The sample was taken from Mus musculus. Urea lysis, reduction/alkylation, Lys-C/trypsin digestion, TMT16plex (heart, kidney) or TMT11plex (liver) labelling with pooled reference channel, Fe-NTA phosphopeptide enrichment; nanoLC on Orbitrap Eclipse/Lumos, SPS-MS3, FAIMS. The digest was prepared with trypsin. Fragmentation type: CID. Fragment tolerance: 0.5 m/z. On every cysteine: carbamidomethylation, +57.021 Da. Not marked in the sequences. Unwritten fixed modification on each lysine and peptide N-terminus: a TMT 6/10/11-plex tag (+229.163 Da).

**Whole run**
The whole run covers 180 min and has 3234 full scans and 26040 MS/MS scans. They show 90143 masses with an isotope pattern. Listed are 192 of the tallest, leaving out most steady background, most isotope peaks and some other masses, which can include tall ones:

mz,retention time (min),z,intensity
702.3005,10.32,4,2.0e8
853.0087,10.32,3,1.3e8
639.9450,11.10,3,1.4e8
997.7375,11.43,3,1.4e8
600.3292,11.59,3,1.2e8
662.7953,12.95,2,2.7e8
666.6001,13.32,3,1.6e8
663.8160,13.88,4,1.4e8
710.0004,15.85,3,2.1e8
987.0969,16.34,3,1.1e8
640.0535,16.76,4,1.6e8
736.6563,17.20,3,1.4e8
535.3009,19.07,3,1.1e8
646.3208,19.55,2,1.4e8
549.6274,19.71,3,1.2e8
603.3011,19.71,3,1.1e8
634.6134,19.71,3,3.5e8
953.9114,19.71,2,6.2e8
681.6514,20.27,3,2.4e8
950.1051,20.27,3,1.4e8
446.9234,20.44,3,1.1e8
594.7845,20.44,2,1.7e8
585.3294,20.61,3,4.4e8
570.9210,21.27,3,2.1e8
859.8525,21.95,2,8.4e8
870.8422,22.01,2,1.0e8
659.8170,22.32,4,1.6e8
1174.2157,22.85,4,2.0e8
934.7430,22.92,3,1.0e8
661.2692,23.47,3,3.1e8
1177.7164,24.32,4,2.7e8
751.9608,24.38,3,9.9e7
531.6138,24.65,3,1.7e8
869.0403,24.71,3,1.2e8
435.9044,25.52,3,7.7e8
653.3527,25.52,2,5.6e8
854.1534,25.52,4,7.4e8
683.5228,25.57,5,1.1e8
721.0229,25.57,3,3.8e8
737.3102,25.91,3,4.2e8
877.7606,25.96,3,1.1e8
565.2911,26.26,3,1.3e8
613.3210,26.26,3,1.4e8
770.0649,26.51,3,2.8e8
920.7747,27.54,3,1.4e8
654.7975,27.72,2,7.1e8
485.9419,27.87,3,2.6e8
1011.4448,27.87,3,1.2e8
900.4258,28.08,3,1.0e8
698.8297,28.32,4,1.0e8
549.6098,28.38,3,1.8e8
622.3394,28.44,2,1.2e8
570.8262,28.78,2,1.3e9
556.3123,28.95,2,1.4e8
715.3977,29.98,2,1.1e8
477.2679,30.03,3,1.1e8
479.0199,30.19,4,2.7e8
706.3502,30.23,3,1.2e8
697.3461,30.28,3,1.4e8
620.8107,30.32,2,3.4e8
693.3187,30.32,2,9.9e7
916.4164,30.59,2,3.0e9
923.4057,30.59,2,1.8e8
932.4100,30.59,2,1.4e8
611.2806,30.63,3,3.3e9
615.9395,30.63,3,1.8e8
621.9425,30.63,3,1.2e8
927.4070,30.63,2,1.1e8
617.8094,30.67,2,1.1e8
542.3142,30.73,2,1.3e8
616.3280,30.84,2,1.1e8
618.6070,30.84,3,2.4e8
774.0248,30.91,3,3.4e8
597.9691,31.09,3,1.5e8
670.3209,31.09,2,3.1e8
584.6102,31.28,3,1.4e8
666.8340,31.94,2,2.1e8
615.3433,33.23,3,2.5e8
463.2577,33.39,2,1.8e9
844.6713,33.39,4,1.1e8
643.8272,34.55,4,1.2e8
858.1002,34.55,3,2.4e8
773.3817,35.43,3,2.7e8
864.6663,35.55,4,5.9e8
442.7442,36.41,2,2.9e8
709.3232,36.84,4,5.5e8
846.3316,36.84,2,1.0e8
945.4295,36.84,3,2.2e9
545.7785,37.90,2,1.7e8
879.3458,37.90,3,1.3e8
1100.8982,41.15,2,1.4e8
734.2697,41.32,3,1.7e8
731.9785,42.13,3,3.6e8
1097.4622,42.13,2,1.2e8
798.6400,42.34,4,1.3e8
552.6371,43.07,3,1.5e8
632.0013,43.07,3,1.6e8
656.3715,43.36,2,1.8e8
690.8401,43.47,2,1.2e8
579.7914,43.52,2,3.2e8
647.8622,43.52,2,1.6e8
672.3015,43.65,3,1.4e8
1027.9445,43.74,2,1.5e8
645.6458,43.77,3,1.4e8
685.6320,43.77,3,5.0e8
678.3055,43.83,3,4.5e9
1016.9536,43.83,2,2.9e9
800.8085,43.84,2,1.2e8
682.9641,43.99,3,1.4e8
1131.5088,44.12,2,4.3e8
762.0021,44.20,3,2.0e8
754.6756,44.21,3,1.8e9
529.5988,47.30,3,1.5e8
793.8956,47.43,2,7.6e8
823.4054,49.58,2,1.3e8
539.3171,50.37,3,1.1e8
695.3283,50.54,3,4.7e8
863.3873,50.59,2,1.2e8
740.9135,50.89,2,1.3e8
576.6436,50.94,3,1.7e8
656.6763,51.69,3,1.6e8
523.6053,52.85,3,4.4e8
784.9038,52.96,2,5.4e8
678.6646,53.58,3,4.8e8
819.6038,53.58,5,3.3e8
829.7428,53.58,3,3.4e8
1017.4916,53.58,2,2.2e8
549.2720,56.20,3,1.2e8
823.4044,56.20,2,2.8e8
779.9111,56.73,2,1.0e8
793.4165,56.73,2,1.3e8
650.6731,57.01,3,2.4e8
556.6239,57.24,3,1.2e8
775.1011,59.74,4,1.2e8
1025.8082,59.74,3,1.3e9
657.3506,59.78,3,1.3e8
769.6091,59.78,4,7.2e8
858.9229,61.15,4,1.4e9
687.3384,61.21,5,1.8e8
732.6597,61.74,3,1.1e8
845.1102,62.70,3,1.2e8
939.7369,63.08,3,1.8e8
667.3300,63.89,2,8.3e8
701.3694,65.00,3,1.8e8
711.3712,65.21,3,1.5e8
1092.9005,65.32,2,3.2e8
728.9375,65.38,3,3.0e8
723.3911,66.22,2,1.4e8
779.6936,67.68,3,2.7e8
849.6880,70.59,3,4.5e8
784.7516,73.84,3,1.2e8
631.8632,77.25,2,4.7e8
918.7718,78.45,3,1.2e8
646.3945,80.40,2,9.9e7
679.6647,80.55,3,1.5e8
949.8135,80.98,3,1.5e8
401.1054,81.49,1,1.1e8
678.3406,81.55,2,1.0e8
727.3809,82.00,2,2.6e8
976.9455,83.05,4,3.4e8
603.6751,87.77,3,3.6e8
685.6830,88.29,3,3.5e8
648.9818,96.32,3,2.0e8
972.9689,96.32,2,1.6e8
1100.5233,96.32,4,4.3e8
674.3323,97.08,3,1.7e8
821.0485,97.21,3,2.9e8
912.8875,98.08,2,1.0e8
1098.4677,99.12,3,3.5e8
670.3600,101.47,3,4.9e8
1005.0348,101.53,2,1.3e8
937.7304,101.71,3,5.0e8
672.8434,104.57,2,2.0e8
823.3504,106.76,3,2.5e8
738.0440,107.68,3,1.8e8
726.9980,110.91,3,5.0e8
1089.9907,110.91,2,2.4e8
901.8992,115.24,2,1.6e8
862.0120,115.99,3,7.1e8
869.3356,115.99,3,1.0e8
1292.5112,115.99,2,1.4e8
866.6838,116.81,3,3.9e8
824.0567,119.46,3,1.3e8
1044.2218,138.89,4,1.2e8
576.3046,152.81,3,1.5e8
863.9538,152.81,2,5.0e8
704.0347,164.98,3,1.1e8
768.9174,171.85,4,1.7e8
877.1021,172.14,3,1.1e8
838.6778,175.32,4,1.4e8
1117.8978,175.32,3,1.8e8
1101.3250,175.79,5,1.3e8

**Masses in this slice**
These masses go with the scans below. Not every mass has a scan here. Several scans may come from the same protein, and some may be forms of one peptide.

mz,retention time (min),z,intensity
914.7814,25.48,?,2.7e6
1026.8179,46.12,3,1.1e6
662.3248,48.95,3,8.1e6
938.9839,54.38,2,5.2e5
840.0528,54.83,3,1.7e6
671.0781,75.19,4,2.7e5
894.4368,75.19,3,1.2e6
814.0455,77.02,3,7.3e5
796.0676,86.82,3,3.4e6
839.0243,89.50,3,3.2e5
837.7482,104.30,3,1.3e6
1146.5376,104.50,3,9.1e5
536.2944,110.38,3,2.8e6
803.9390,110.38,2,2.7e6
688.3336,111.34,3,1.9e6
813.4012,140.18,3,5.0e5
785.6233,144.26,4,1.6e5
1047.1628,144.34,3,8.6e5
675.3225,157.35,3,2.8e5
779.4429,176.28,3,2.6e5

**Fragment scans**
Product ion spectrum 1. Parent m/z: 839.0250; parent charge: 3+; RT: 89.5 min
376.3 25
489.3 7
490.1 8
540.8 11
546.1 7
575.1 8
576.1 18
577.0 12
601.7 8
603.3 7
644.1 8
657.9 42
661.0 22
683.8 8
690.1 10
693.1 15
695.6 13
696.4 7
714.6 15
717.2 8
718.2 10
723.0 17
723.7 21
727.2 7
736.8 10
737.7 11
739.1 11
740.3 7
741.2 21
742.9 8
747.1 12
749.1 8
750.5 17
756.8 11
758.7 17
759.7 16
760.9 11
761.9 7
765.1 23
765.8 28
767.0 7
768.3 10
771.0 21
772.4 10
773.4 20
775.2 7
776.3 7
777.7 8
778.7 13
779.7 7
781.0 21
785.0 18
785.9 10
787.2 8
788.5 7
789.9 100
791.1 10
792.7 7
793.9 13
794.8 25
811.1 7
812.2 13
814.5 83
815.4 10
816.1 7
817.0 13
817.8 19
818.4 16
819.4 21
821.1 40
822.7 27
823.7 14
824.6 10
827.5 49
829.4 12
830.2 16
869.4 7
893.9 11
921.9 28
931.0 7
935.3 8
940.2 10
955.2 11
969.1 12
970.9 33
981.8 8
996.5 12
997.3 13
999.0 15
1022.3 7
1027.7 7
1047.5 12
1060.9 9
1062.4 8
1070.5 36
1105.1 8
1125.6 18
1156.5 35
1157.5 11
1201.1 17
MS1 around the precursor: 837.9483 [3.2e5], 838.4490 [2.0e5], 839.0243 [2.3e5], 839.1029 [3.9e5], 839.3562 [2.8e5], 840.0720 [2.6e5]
What it could be:
1. GHLDAELDAYMAQT[+79.9663]DPETND 85%
Protein: Chromatin target of PRMT1 protein (Chtop, Q9CY57)
Marked peaks: 657.9 = b10²⁺, 1070.5 = y9, 970.9 = b15²⁺ or b16-H3PO4²⁺, 921.9 = b15-H3PO4²⁺, 773.4 = y7-H3PO4, 540.8 = b8²⁺, 690.1 = y6, 575.1 = y5

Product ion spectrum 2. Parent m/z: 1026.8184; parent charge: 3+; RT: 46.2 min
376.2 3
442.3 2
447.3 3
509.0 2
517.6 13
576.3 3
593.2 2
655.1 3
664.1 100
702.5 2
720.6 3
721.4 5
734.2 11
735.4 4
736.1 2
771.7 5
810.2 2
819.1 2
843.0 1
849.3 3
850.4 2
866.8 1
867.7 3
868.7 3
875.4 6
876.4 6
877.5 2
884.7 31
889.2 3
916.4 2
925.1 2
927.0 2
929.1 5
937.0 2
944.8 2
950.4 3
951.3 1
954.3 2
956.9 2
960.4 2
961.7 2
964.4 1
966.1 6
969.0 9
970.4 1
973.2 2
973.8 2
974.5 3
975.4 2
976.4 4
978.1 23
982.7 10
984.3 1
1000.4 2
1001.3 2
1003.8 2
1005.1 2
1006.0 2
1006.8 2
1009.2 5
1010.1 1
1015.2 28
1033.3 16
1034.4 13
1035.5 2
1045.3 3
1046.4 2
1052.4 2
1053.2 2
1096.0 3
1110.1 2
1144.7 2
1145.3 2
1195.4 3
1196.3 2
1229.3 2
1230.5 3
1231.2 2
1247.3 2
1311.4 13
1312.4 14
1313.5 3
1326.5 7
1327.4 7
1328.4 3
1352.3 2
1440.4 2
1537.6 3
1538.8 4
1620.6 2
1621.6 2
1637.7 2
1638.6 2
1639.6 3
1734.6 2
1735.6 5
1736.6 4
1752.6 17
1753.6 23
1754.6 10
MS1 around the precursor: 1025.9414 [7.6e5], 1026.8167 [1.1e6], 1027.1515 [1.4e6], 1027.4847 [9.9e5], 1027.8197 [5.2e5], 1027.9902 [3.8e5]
What it could be:
1. QENSSNSS[+79.9663]PAPETNPPVPSDGTEAK 95%
Protein: B-cell CLL/lymphoma 7 protein family member A (Bcl7a, Q9CXE2)
Marked peaks: 664.1 = y11²⁺, 884.7 = y15²⁺, 1015.2 = y8-H2O or b17-NH3²⁺, 1753.6 = b14 13C, 1752.6 = b14, 1033.3 = y8, 1312.4 = y24-H3PO4²⁺, 1311.4 = b10, 517.6 = y8²⁺, 734.2 = y5, 969.0 = y17²⁺, 1327.4 = y11 13C, 1326.5 = y11, 735.4 = y5 13C, 976.4 = b7, 447.3 = y2, 849.3 = y6, 376.2 = y1, 1045.3 = b8-H3PO4, 1537.6 = b12, 889.2 = b6, 576.3 = y3, 850.4 = y6 13C, 1620.6 = b13-H2O, 1621.6 = b13-H2O 13C

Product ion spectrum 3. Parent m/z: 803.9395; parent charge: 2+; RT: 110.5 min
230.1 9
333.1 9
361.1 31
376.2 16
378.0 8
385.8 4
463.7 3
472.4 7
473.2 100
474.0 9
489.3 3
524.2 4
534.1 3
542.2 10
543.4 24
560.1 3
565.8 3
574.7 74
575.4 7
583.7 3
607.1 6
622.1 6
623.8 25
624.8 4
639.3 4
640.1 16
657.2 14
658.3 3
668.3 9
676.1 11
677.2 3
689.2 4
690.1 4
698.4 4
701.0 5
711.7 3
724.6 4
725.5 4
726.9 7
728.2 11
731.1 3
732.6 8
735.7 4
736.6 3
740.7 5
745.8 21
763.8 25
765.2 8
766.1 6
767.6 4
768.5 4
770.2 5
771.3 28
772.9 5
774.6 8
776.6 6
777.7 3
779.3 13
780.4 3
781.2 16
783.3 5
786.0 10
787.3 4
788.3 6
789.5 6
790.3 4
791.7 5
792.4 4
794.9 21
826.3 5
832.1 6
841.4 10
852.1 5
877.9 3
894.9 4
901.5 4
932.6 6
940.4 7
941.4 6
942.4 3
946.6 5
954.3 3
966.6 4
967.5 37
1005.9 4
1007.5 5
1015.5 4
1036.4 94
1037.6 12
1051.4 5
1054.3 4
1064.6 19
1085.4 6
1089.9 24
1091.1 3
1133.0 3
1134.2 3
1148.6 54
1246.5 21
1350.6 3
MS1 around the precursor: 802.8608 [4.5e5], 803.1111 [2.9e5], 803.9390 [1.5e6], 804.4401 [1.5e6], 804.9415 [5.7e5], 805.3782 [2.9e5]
What it could be:
1. MPPLIADS[+79.9663]PK 99%
Protein: 5'-AMP-activated protein kinase catalytic subunit alpha-2 (Prkaa2, Q8BRK8)
Marked peaks: 473.2 = y2, 1036.4 = b8-H3PO4, 574.7 = y9-H3PO4²⁺, 1148.6 = y9-H3PO4, 967.5 = b7, 361.1 = b1, 623.8 = y9²⁺, 794.9 = p-H2O²⁺, 1246.5 = y9, 640.1 = y3, 376.2 = y1, 781.2 = b5, 657.2 = y4-H3PO4, 728.2 = y5-H3PO4, 542.2 = y3-H3PO4, 841.4 = y6-H3PO4, 333.1 = a1, 474.0 = y2 13C, 668.3 = b4, 826.3 = y5, 658.3 = y4-H3PO4 13C

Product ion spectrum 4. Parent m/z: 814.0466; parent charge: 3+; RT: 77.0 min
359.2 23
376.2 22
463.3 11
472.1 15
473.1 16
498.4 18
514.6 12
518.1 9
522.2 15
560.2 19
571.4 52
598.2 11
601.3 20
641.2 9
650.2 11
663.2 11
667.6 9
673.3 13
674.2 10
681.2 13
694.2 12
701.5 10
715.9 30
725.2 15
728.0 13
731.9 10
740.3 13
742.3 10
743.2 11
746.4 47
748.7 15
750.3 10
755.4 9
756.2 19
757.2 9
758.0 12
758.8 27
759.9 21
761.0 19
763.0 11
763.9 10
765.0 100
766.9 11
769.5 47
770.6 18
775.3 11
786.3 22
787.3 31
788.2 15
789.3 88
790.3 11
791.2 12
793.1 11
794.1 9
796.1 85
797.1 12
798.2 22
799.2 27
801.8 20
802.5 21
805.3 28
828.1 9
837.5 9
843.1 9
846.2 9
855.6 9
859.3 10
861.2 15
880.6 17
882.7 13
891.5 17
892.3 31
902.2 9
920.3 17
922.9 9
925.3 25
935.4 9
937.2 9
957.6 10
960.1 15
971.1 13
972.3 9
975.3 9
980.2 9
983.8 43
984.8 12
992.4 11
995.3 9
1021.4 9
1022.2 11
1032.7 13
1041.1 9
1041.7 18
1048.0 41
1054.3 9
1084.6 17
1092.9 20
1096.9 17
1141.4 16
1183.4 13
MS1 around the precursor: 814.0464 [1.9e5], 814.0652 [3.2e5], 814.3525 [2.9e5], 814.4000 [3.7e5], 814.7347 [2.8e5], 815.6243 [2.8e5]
What it could be:
1. EAPAGGSGDGLSS[+79.9663]PSPLEYSPR 45%
2. EAPAGGSGDGLSSPS[+79.9663]PLEYSPR 35%
Positional isomers that this scan does not fully resolve.
Protein: Rootletin (Crocc, Q8CJ40)
Marked peaks for the first candidate: 571.4 = b11²⁺, 746.4 = y6-H2O or b14²⁺, 359.2 = y3 or b1, 1041.7 = y21²⁺ or b19²⁺, 960.1 = b18²⁺, 522.2 = y4, 598.2 = b4, 793.1 = y14²⁺, 957.6 = y19²⁺

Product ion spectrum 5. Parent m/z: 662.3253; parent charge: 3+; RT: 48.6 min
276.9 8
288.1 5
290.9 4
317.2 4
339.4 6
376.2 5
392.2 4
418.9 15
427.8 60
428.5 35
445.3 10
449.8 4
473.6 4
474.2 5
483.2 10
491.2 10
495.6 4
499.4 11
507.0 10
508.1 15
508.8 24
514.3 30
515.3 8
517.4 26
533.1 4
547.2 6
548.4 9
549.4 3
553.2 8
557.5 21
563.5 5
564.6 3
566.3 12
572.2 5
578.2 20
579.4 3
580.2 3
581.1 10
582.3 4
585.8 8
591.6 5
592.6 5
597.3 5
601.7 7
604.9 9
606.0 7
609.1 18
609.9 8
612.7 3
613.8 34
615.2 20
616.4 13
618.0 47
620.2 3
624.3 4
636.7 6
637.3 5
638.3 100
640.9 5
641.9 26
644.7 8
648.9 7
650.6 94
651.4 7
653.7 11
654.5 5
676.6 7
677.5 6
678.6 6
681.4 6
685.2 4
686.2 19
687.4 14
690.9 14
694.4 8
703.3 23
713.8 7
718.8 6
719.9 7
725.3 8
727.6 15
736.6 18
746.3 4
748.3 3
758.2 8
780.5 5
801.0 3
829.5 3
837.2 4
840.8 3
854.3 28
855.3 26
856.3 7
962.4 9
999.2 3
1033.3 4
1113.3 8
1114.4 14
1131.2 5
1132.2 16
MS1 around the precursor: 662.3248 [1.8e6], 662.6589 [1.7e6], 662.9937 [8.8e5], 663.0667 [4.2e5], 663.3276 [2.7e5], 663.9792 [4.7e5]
What it could be:
1. SPS[+79.9663]PPPDGSPAATPEIR 55%
2. S[+79.9663]PSPPPDGSPAATPEIR 45%
Positional isomers that this scan does not fully resolve.
Protein: Myc box-dependent-interacting protein 1 (Bin1, O08539)
Marked peaks for the first candidate: 650.6 = b11²⁺, 427.8 = y8²⁺, 514.3 = y4, 854.3 = y8 or b6-H2O, 517.4 = b9-H3PO4²⁺, 703.3 = y14²⁺, 557.5 = y11²⁺ or b9-H2O²⁺, 615.2 = y5, 686.2 = y6, 736.6 = b13²⁺, 566.3 = b9²⁺, 581.1 = b3, 483.2 = b3-H3PO4, 1113.3 = y11 or b9-H2O, 515.3 = y4 13C, 288.1 = y2, 317.2 = b1, 582.3 = b3 13C, 580.2 = b4-H3PO4

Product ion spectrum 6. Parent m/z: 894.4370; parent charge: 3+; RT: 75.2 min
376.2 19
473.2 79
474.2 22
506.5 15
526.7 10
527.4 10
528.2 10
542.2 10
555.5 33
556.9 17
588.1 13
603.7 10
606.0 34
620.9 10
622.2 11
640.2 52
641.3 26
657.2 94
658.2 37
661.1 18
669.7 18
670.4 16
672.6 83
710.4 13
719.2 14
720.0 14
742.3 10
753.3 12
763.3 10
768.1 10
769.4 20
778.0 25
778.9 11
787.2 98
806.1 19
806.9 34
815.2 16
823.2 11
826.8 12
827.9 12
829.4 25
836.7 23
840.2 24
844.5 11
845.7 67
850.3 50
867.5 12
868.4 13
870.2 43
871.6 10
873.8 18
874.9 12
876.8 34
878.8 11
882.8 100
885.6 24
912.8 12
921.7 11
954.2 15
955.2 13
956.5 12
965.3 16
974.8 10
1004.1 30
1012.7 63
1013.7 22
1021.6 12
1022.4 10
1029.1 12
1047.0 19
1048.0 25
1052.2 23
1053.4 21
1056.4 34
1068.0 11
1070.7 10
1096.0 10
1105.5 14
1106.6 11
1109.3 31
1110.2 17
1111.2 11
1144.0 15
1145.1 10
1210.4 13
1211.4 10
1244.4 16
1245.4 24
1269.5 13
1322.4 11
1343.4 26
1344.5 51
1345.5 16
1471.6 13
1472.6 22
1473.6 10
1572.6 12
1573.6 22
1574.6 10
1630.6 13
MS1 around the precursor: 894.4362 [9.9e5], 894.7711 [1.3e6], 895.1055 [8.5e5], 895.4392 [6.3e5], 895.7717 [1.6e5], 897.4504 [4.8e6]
What it could be:
1. ANIEPCDSQVQTGPDSLS[+79.9663]PK 99%
Protein: RIKEN cDNA 2900026A02 gene (2900026A02Rik, A0A1B0GR85)
Marked peaks: 787.2 = b12²⁺, 657.2 = b4, 672.6 = b10²⁺, 473.2 = y2, 1012.7 = y16²⁺, 640.2 = y3, 658.2 = b4 13C, 1056.4 = b18-H3PO4²⁺, 1109.3 = y8, 1343.4 = b10, 641.3 = y3 13C, 778.0 = y13-H3PO4²⁺ or b12-H2O²⁺, 840.2 = y5, 1052.2 = y7, 474.2 = y2 13C, 376.2 = y1, 669.7 = y10²⁺, 1110.2 = y8 13C, 965.3 = b16²⁺, 1244.4 = b9, 815.2 = b13²⁺, 719.2 = y11²⁺, 1471.6 = b11, 1210.4 = y9, 1021.6 = b17²⁺, 826.8 = y13²⁺, 1572.6 = b12, 753.3 = y4, 622.2 = y3-H2O, 1211.4 = y9 13C, 1096.0 = b18-H2O²⁺, 526.7 = y7²⁺, 620.9 = y10-H3PO4²⁺, 542.2 = y3-H3PO4, 742.3 = y5-H3PO4

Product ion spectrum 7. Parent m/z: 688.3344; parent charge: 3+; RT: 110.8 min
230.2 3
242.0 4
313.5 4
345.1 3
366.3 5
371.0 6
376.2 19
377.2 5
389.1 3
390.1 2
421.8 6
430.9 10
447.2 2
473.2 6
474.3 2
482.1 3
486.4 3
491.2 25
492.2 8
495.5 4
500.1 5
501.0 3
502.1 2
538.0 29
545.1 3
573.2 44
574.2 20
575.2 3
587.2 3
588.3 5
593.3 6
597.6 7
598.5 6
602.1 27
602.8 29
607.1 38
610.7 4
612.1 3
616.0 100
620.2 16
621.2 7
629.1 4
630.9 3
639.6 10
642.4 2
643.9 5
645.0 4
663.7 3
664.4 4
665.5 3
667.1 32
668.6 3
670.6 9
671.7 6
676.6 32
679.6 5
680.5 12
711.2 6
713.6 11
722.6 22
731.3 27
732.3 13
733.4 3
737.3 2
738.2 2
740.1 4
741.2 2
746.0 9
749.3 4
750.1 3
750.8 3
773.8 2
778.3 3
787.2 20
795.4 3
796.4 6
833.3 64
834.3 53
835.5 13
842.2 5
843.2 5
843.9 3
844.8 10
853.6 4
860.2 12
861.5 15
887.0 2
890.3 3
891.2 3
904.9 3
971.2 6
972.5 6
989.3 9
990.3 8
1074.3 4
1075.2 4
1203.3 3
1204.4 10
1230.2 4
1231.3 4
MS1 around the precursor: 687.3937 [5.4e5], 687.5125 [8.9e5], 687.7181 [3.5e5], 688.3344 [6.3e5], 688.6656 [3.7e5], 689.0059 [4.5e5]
What it could be:
1. NNACGITNMAS[+79.9663]FPK 45%
Protein: Cathepsin K (Ctsk, P55097), if the peptide is right
Marked peaks: 538.0 = b8²⁺, 602.8 = y8²⁺, 722.6 = b11²⁺, 787.2 = y4, 376.2 = y1, 620.2 = y3, 860.2 = y13²⁺, 1204.4 = y8, 844.8 = b13²⁺, 989.3 = y6, 746.0 = b5, 621.2 = y3 13C, 473.2 = y2, 377.2 = y1 13C, 1074.3 = b8, 474.3 = y2 13C

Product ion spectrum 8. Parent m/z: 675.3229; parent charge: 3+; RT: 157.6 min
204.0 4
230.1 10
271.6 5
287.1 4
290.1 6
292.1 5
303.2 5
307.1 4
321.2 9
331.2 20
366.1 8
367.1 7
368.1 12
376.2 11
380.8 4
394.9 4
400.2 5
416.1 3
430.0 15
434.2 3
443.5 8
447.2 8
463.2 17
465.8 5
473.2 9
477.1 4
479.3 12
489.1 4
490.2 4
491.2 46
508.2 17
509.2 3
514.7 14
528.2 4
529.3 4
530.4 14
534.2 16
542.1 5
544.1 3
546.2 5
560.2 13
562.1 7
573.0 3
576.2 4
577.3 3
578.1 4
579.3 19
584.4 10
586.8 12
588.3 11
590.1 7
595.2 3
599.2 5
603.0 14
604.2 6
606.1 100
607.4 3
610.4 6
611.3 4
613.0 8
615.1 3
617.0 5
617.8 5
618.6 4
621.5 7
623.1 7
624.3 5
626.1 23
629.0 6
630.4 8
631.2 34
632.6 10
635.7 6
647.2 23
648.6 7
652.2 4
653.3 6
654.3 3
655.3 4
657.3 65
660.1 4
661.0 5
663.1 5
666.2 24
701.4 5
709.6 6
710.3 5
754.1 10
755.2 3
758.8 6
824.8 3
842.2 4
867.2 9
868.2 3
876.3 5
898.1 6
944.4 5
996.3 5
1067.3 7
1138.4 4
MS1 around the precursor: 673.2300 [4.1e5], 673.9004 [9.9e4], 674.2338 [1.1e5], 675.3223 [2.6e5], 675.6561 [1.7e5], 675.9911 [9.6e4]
What it could be:
1. RSS[+79.9663]VFAAEIMDAFDR 65%
2. RS[+79.9663]SVFAAEIMDAFDR 30%
Positional isomers that this scan does not fully resolve.
Protein: Bcl-2-related ovarian killer protein (Bok, O35425)
Marked peaks for the first candidate: 606.1 = y5-NH3, 491.2 = y4-NH3, 579.3 = b8²⁺, 508.2 = y4, 534.2 = y9²⁺, 530.4 = b8-H3PO4²⁺, 514.7 = b7²⁺, 479.3 = b6²⁺, 586.8 = b9-H3PO4²⁺, 754.1 = y6, 867.2 = y7, 473.2 = b2, 290.1 = y2, 465.8 = b7-H3PO4²⁺, 271.6 = b3-H3PO4²⁺, 996.3 = y8, 755.2 = y6 13C, 509.2 = y4 13C

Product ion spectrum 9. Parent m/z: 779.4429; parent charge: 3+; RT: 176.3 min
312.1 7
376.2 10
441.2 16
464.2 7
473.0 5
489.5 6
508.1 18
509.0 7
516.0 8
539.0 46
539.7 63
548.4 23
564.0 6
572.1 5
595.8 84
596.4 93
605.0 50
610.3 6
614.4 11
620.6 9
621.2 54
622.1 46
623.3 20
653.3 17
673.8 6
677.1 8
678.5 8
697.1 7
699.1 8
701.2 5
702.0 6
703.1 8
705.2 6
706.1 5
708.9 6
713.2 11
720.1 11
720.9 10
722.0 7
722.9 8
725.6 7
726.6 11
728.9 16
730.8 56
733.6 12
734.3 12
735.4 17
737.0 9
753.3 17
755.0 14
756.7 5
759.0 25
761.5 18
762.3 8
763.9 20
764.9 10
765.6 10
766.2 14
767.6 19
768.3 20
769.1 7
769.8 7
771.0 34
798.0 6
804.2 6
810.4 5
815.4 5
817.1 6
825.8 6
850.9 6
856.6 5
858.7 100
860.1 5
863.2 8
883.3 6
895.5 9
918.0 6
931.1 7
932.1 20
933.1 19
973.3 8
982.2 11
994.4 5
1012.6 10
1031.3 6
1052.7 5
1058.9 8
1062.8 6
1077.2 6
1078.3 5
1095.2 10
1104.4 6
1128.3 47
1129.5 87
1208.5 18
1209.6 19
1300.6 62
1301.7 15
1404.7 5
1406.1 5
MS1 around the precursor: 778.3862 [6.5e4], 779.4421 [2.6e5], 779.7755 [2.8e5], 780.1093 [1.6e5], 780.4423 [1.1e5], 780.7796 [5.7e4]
What it could be:
1. GTLLPAVLTLPVPDVPQT[+79.9663]PV 90%
Protein: Kelch domain-containing protein 7A (Klhdc7a, A2APT9)
Marked peaks: 858.7 = b15²⁺, 595.8 = b10-H2O²⁺, 621.2 = y5, 605.0 = b10²⁺, 1128.3 = y10, 548.4 = b9²⁺, 932.1 = y8, 1208.5 = b10, 653.3 = b11²⁺, 720.1 = y6, 1012.6 = b18-H3PO4²⁺, 702.0 = y6-H2O, 817.1 = y7-H2O, 1031.3 = y9, 994.4 = b8, 1404.7 = b12

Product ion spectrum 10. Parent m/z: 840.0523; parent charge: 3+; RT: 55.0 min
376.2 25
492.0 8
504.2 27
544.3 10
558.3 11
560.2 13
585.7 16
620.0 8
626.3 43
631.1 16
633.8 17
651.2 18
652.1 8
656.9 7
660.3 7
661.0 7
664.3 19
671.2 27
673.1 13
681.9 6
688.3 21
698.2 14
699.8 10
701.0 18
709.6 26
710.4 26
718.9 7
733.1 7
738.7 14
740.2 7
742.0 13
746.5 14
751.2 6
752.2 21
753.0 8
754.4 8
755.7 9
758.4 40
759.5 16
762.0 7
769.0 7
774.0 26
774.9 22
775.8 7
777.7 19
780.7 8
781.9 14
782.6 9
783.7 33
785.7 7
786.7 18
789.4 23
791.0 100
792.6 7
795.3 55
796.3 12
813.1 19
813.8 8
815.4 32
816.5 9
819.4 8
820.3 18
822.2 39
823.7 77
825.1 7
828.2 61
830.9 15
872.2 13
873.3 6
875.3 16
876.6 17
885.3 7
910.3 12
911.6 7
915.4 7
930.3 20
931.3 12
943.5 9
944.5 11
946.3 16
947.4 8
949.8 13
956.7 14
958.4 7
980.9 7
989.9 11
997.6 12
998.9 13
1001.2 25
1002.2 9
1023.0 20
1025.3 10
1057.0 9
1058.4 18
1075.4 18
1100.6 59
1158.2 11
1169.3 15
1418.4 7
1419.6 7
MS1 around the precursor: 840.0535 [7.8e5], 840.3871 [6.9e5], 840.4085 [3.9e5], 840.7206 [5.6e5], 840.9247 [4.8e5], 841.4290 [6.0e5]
What it could be:
1. SAGDAGPSEVS[+79.9663]PEDDGSFQK 99%
Protein: RIKEN cDNA 2900026A02 gene (2900026A02Rik, A0A1B0GR85)
Marked peaks: 823.7 = y12²⁺, 795.3 = y5, 626.3 = y9²⁺, 504.2 = y2, 376.2 = y1, 688.3 = b6, 1023.0 = b19-H3PO4²⁺, 651.2 = y3, 633.8 = b12-H3PO4²⁺, 631.1 = b5, 698.2 = b13-H3PO4²⁺, 998.9 = b18-H2O²⁺, 560.2 = b4, 872.2 = b8, 910.3 = y6, 796.3 = y5 13C, 944.5 = y15²⁺, 1025.3 = y7, 755.7 = b14-H3PO4²⁺, 652.1 = y3 13C, 660.3 = a6, 661.0 = y10-H3PO4²⁺, 1418.4 = y10, 885.3 = b17-H3PO4²⁺, 873.3 = b8 13C

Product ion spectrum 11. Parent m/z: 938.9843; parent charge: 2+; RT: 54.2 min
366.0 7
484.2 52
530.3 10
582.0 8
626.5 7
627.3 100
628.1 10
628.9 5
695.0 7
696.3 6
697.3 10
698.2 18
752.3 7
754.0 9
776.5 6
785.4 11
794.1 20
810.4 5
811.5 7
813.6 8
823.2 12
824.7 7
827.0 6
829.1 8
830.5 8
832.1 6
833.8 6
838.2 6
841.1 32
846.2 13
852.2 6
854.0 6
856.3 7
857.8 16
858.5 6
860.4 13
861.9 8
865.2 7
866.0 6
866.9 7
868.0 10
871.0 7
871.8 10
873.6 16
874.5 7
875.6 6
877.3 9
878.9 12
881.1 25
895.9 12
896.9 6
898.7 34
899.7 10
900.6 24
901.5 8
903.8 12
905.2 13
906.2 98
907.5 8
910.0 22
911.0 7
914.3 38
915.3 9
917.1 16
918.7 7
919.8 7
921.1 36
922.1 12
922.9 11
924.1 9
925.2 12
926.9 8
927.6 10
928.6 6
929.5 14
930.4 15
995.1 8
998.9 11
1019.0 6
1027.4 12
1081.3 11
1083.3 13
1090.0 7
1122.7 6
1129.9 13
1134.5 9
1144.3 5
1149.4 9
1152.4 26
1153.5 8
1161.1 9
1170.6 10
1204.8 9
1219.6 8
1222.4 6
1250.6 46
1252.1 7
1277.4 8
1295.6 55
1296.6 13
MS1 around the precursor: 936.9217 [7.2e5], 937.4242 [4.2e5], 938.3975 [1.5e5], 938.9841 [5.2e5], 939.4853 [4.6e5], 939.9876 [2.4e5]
What it could be:
1. GGGT[+79.9663]PDANSLAPPGK 99%
Protein: Pygopus 2 (Pygo2, Q80V76)
Marked peaks: 627.3 = y4, 1295.6 = y11, 484.2 = b4-H3PO4, 1250.6 = b11, 898.7 = y7, 1152.4 = b11-H3PO4, 794.1 = b6, 698.2 = y5, 1296.6 = y11 13C, 899.7 = y7 13C, 530.3 = y3, 628.1 = y4 13C, 582.0 = b4, 1153.5 = b11-H3PO4 13C, 865.2 = b7, 811.5 = y6, 696.3 = b6-H3PO4, 1222.4 = a11

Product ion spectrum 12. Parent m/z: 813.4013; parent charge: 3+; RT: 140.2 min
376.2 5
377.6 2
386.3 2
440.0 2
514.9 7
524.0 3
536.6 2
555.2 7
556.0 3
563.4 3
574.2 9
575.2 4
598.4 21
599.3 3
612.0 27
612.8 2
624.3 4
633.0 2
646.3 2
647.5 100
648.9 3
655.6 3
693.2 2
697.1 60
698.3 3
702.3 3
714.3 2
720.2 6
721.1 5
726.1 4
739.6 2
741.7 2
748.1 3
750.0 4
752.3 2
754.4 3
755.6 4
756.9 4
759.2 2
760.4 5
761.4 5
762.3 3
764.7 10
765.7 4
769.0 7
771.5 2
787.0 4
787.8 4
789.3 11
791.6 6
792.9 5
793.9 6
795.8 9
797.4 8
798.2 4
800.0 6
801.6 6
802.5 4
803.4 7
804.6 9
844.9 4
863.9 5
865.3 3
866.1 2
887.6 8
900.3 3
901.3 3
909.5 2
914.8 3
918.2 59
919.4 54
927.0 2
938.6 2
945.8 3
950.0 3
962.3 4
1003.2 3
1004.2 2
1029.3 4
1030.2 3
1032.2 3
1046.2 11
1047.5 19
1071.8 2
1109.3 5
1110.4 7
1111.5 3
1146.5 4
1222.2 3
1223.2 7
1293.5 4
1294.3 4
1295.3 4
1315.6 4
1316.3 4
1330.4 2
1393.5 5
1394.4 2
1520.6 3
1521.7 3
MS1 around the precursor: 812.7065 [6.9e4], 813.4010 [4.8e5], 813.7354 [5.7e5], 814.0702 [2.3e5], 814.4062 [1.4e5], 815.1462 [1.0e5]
What it could be:
1. VY[+79.9663]SSSEFLAVQPTPTFAER 25%
2. VYSSS[+79.9663]EFLAVQPTPTFAER 25%
3. VYS[+79.9663]SSEFLAVQPTPTFAER 20%
4. VYSS[+79.9663]SEFLAVQPTPTFAER 20%
Positional isomers that this scan does not fully resolve.
Protein: Microtubule-associated serine/threonine-protein kinase 3 (Mast3, Q3U214)
Marked peaks for the first candidate: 647.5 = b9²⁺, 697.1 = b10²⁺, 918.2 = y8, 612.0 = b8²⁺, 1046.2 = y9, 720.2 = y6, 1109.3 = b7, 962.3 = b6, 1293.5 = b9, 1520.6 = b11, 1521.7 = b11 13C

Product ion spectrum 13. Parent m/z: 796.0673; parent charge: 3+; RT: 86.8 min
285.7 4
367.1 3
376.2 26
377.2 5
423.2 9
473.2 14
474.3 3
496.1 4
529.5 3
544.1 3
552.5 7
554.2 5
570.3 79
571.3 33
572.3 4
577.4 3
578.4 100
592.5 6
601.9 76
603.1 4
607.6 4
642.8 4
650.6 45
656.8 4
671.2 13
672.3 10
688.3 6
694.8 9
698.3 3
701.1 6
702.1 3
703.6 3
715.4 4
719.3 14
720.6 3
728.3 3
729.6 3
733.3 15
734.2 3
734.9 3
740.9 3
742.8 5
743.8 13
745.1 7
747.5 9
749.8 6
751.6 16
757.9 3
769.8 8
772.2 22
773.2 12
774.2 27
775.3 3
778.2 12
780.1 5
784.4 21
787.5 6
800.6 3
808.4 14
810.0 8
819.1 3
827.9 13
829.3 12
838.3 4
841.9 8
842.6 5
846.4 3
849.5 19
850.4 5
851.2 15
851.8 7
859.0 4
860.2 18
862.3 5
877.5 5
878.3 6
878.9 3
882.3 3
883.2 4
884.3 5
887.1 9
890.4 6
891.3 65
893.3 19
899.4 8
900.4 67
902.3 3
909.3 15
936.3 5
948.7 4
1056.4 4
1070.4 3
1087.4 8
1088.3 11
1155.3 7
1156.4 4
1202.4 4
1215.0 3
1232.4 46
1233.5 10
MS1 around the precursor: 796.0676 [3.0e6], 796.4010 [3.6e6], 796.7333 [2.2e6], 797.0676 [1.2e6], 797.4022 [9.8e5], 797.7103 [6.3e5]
What it could be:
1. RFS[+79.9663]VQEQDWETTPPK 80%
2. RFSVQEQDWETT[+79.9663]PPK 10%
Positional isomers that this scan does not fully resolve.
Protein: Ribosomal RNA small subunit methyltransferase NEP1 (Emg1, O35130)
Marked peaks for the first candidate: 570.3 = y3, 601.9 = y8²⁺, 900.4 = b12-NH3²⁺ or b12-H2O²⁺, 650.6 = b8²⁺, 571.3 = y3 13C, 376.2 = y1, 909.3 = b5-H2O or b12²⁺, 808.4 = b10²⁺, 473.2 = y2, 743.8 = b9²⁺, 671.2 = y4, 829.3 = b5-H3PO4, 1087.4 = y7, 878.3 = y13-H3PO4²⁺, 884.3 = y6-NH3, 377.2 = y1 13C, 1056.4 = b6, 474.3 = y2 13C

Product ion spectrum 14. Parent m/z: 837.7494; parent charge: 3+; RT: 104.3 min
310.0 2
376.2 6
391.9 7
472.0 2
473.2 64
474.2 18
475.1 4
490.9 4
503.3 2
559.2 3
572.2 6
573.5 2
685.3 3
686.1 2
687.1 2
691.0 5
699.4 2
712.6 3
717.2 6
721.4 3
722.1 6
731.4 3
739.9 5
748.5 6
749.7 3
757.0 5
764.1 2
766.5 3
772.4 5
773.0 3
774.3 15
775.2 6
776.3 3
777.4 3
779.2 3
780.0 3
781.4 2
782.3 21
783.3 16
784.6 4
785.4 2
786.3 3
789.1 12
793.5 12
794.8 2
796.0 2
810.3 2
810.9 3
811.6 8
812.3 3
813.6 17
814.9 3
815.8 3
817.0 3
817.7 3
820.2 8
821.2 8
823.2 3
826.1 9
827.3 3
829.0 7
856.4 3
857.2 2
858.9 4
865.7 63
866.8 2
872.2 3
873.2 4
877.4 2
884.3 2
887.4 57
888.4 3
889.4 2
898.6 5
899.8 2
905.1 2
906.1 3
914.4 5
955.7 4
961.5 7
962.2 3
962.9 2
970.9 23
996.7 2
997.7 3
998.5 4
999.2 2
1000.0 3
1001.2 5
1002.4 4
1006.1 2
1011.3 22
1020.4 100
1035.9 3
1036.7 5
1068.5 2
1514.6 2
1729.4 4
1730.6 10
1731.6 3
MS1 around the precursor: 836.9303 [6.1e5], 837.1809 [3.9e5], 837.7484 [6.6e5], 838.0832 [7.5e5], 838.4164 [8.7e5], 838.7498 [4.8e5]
What it could be:
1. CLSTTPPCDT[+79.9663]ADTPLVPK 40%
2. CLSTT[+79.9663]PPCDTADTPLVPK 40%
3. CLSTTPPCDTADT[+79.9663]PLVPK 10%
Positional isomers that this scan does not fully resolve.
Protein: RIKEN cDNA 2900026A02 gene (2900026A02Rik, A0A1B0GR85)
Marked peaks for the first candidate: 1020.4 = b16²⁺, 473.2 = y2, 865.7 = b13²⁺, 970.9 = b16-H3PO4²⁺ or b15²⁺, 1011.3 = b16-H2O²⁺ or b16-NH3²⁺, 782.3 = y5, 474.2 = y2 13C, 774.3 = b5-H2O, 811.6 = y13-H3PO4²⁺ or y12²⁺, 376.2 = y1, 775.2 = b5-H2O 13C, 1729.4 = b13, 998.5 = y7, 685.3 = y4, 503.3 = b2

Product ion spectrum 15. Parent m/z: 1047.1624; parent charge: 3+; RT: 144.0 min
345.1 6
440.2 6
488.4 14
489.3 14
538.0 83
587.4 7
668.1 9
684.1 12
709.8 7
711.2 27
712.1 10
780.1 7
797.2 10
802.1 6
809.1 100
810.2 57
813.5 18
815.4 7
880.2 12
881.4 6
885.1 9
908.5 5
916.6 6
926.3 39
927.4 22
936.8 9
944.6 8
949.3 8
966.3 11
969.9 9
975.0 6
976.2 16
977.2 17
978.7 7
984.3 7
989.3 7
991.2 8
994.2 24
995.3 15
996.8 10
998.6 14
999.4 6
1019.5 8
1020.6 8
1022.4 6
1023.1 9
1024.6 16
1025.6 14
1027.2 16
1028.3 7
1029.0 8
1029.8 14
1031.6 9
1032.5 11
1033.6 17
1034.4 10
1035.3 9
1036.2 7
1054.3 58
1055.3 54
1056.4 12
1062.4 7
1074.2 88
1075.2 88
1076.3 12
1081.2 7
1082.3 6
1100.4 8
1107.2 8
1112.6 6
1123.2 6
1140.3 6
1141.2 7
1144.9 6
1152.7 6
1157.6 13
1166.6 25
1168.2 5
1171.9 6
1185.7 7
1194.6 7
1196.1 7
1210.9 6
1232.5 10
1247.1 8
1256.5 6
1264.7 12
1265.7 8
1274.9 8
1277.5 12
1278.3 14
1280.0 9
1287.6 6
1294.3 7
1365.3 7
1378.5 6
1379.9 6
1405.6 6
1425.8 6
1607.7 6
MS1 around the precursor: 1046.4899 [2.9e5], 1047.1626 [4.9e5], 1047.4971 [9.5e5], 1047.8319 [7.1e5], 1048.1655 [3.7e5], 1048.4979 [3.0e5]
What it could be:
1. DPLEEIQPLNDLDESQPPAPGS[+79.9663]PESR 95%
Protein: Microtubule-associated serine/threonine-protein kinase 3 (Mast3, Q3U214)
Marked peaks: 809.1 = y7, 1074.2 = y10, 538.0 = y10²⁺, 1054.3 = b7, 810.2 = y7 13C, 926.3 = b6, 711.2 = y7-H3PO4, 927.4 = b6 13C, 977.2 = y9, 1033.6 = b16²⁺, 1024.6 = b16-H2O²⁺, 976.2 = y10-H3PO4, 1277.5 = b22-H3PO4²⁺, 684.1 = b4, 880.2 = y8, 969.9 = b15²⁺, 1107.2 = y20²⁺, 709.8 = y13²⁺, 1378.5 = b10, 345.1 = b1, 440.2 = y9-H3PO4²⁺

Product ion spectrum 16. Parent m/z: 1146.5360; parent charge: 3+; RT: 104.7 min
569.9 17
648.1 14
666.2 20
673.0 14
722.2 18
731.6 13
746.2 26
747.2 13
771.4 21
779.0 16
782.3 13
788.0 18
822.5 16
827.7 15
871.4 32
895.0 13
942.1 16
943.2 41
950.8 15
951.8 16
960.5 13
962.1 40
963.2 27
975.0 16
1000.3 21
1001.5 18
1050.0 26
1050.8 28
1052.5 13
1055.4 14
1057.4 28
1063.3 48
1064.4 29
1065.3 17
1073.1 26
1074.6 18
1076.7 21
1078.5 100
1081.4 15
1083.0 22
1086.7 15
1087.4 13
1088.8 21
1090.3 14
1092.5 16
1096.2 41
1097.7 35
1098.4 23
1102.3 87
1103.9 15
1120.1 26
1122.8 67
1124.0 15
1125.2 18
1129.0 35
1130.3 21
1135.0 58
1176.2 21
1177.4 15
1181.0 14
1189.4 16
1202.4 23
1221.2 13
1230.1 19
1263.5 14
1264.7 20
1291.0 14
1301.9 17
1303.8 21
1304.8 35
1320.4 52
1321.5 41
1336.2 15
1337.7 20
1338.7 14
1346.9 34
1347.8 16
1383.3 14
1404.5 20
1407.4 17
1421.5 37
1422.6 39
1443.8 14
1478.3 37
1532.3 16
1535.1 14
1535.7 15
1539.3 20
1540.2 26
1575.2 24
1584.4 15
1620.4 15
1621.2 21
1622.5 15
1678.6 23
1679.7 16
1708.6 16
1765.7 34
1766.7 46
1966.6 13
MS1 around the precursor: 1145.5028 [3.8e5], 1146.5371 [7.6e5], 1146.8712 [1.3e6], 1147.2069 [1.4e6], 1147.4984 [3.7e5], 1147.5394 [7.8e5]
What it could be:
1. S[+79.9663]SFDSSTAENHSLSGSLTGSLTGSTLSSASPR 30%
2. SS[+79.9663]FDSSTAENHSLSGSLTGSLTGSTLSSASPR 25%
3. SSFDS[+79.9663]STAENHSLSGSLTGSLTGSTLSSASPR 20%
4. SSFDSS[+79.9663]TAENHSLSGSLTGSLTGSTLSSASPR 15%
Positional isomers that this scan does not fully resolve.
Protein: 5'-AMP-activated protein kinase catalytic subunit alpha-2 (Prkaa2, Q8BRK8)
Marked peaks for the first candidate: 1320.4 = y14, 1063.3 = y11, 943.2 = b16-H2O²⁺, 1321.5 = y14 13C, 962.1 = y10, 1422.6 = y15 13C, 1421.5 = y15, 1346.9 = y28²⁺, 1765.7 = y19, 1064.4 = y11 13C, 963.2 = y10 13C, 746.2 = b4, 1540.2 = b29²⁺, 1678.6 = y18, 1404.5 = y15-NH3 or y29²⁺, 1189.4 = b22-H3PO4²⁺, 1679.7 = y18 13C, 1263.5 = y13, 648.1 = b4-H3PO4, 747.2 = b4 13C, 1221.2 = b9

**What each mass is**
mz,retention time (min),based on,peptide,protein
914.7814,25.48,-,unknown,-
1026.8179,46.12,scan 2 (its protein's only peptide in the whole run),QENSSNSS[+79.9663]PAPETNPPVPSDGTEAK,Bcl7a (rests on one peptide)
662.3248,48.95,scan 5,SPS[+79.9663]PPPDGSPAATPEIR (site uncertain),Bin1
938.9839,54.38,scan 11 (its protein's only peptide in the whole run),GGGT[+79.9663]PDANSLAPPGK,Pygo2 (rests on one peptide)
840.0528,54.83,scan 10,SAGDAGPSEVS[+79.9663]PEDDGSFQK,RIKEN cDNA 2900026A02 gene (A0A1B0GR85)
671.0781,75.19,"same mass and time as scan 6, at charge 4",ANIEPCDSQVQTGPDSLS[+79.9663]PK,RIKEN cDNA 2900026A02 gene (A0A1B0GR85)
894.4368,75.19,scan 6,ANIEPCDSQVQTGPDSLS[+79.9663]PK,RIKEN cDNA 2900026A02 gene (A0A1B0GR85)
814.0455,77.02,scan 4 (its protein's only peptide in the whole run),EAPAGGSGDGLSS[+79.9663]PSPLEYSPR (site uncertain),Crocc (rests on one peptide)
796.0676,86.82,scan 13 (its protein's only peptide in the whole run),RFS[+79.9663]VQEQDWETTPPK (site uncertain),Emg1 (rests on one peptide)
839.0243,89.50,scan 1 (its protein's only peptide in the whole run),GHLDAELDAYMAQT[+79.9663]DPETND,Chtop (rests on one peptide)
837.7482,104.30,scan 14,CLSTTPPCDT[+79.9663]ADTPLVPK (site uncertain),RIKEN cDNA 2900026A02 gene (A0A1B0GR85)
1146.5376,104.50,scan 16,S[+79.9663]SFDSSTAENHSLSGSLTGSLTGSTLSSASPR (site uncertain),Prkaa2
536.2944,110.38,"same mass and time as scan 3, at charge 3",MPPLIADS[+79.9663]PK,Prkaa2
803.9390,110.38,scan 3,MPPLIADS[+79.9663]PK,Prkaa2
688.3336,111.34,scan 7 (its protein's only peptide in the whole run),NNACGITNMAS[+79.9663]FPK (only a guess),"Ctsk, if the peptide is right (rests on one peptide)"
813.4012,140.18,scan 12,VY[+79.9663]SSSEFLAVQPTPTFAER (site uncertain),Mast3
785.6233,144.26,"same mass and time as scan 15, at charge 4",DPLEEIQPLNDLDESQPPAPGS[+79.9663]PESR,Mast3
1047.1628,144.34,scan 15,DPLEEIQPLNDLDESQPPAPGS[+79.9663]PESR,Mast3
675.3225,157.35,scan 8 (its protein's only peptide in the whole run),RSS[+79.9663]VFAAEIMDAFDR (site uncertain),Bok (rests on one peptide)
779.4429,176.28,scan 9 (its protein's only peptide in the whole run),GTLLPAVLTLPVPDVPQT[+79.9663]PV,Klhdc7a (rests on one peptide)

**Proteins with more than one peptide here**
- Scans 3 and 16: 2 peptides of 5'-AMP-activated protein kinase catalytic subunit alpha-2 (Prkaa2, Q8BRK8). These scans cover residues 370-379 and 500-531 of its 552 residues.
- Scans 6, 10 and 14: 3 peptides of RIKEN cDNA 2900026A02 gene (2900026A02Rik, A0A1B0GR85). These scans cover residues 590-609, 631-648 and 863-882 of its 1767 residues.
- Scans 12 and 15: 2 peptides of Microtubule-associated serine/threonine-protein kinase 3 (Mast3, Q3U214). These scans cover residues 349-374 and 729-747 of its 1321 residues.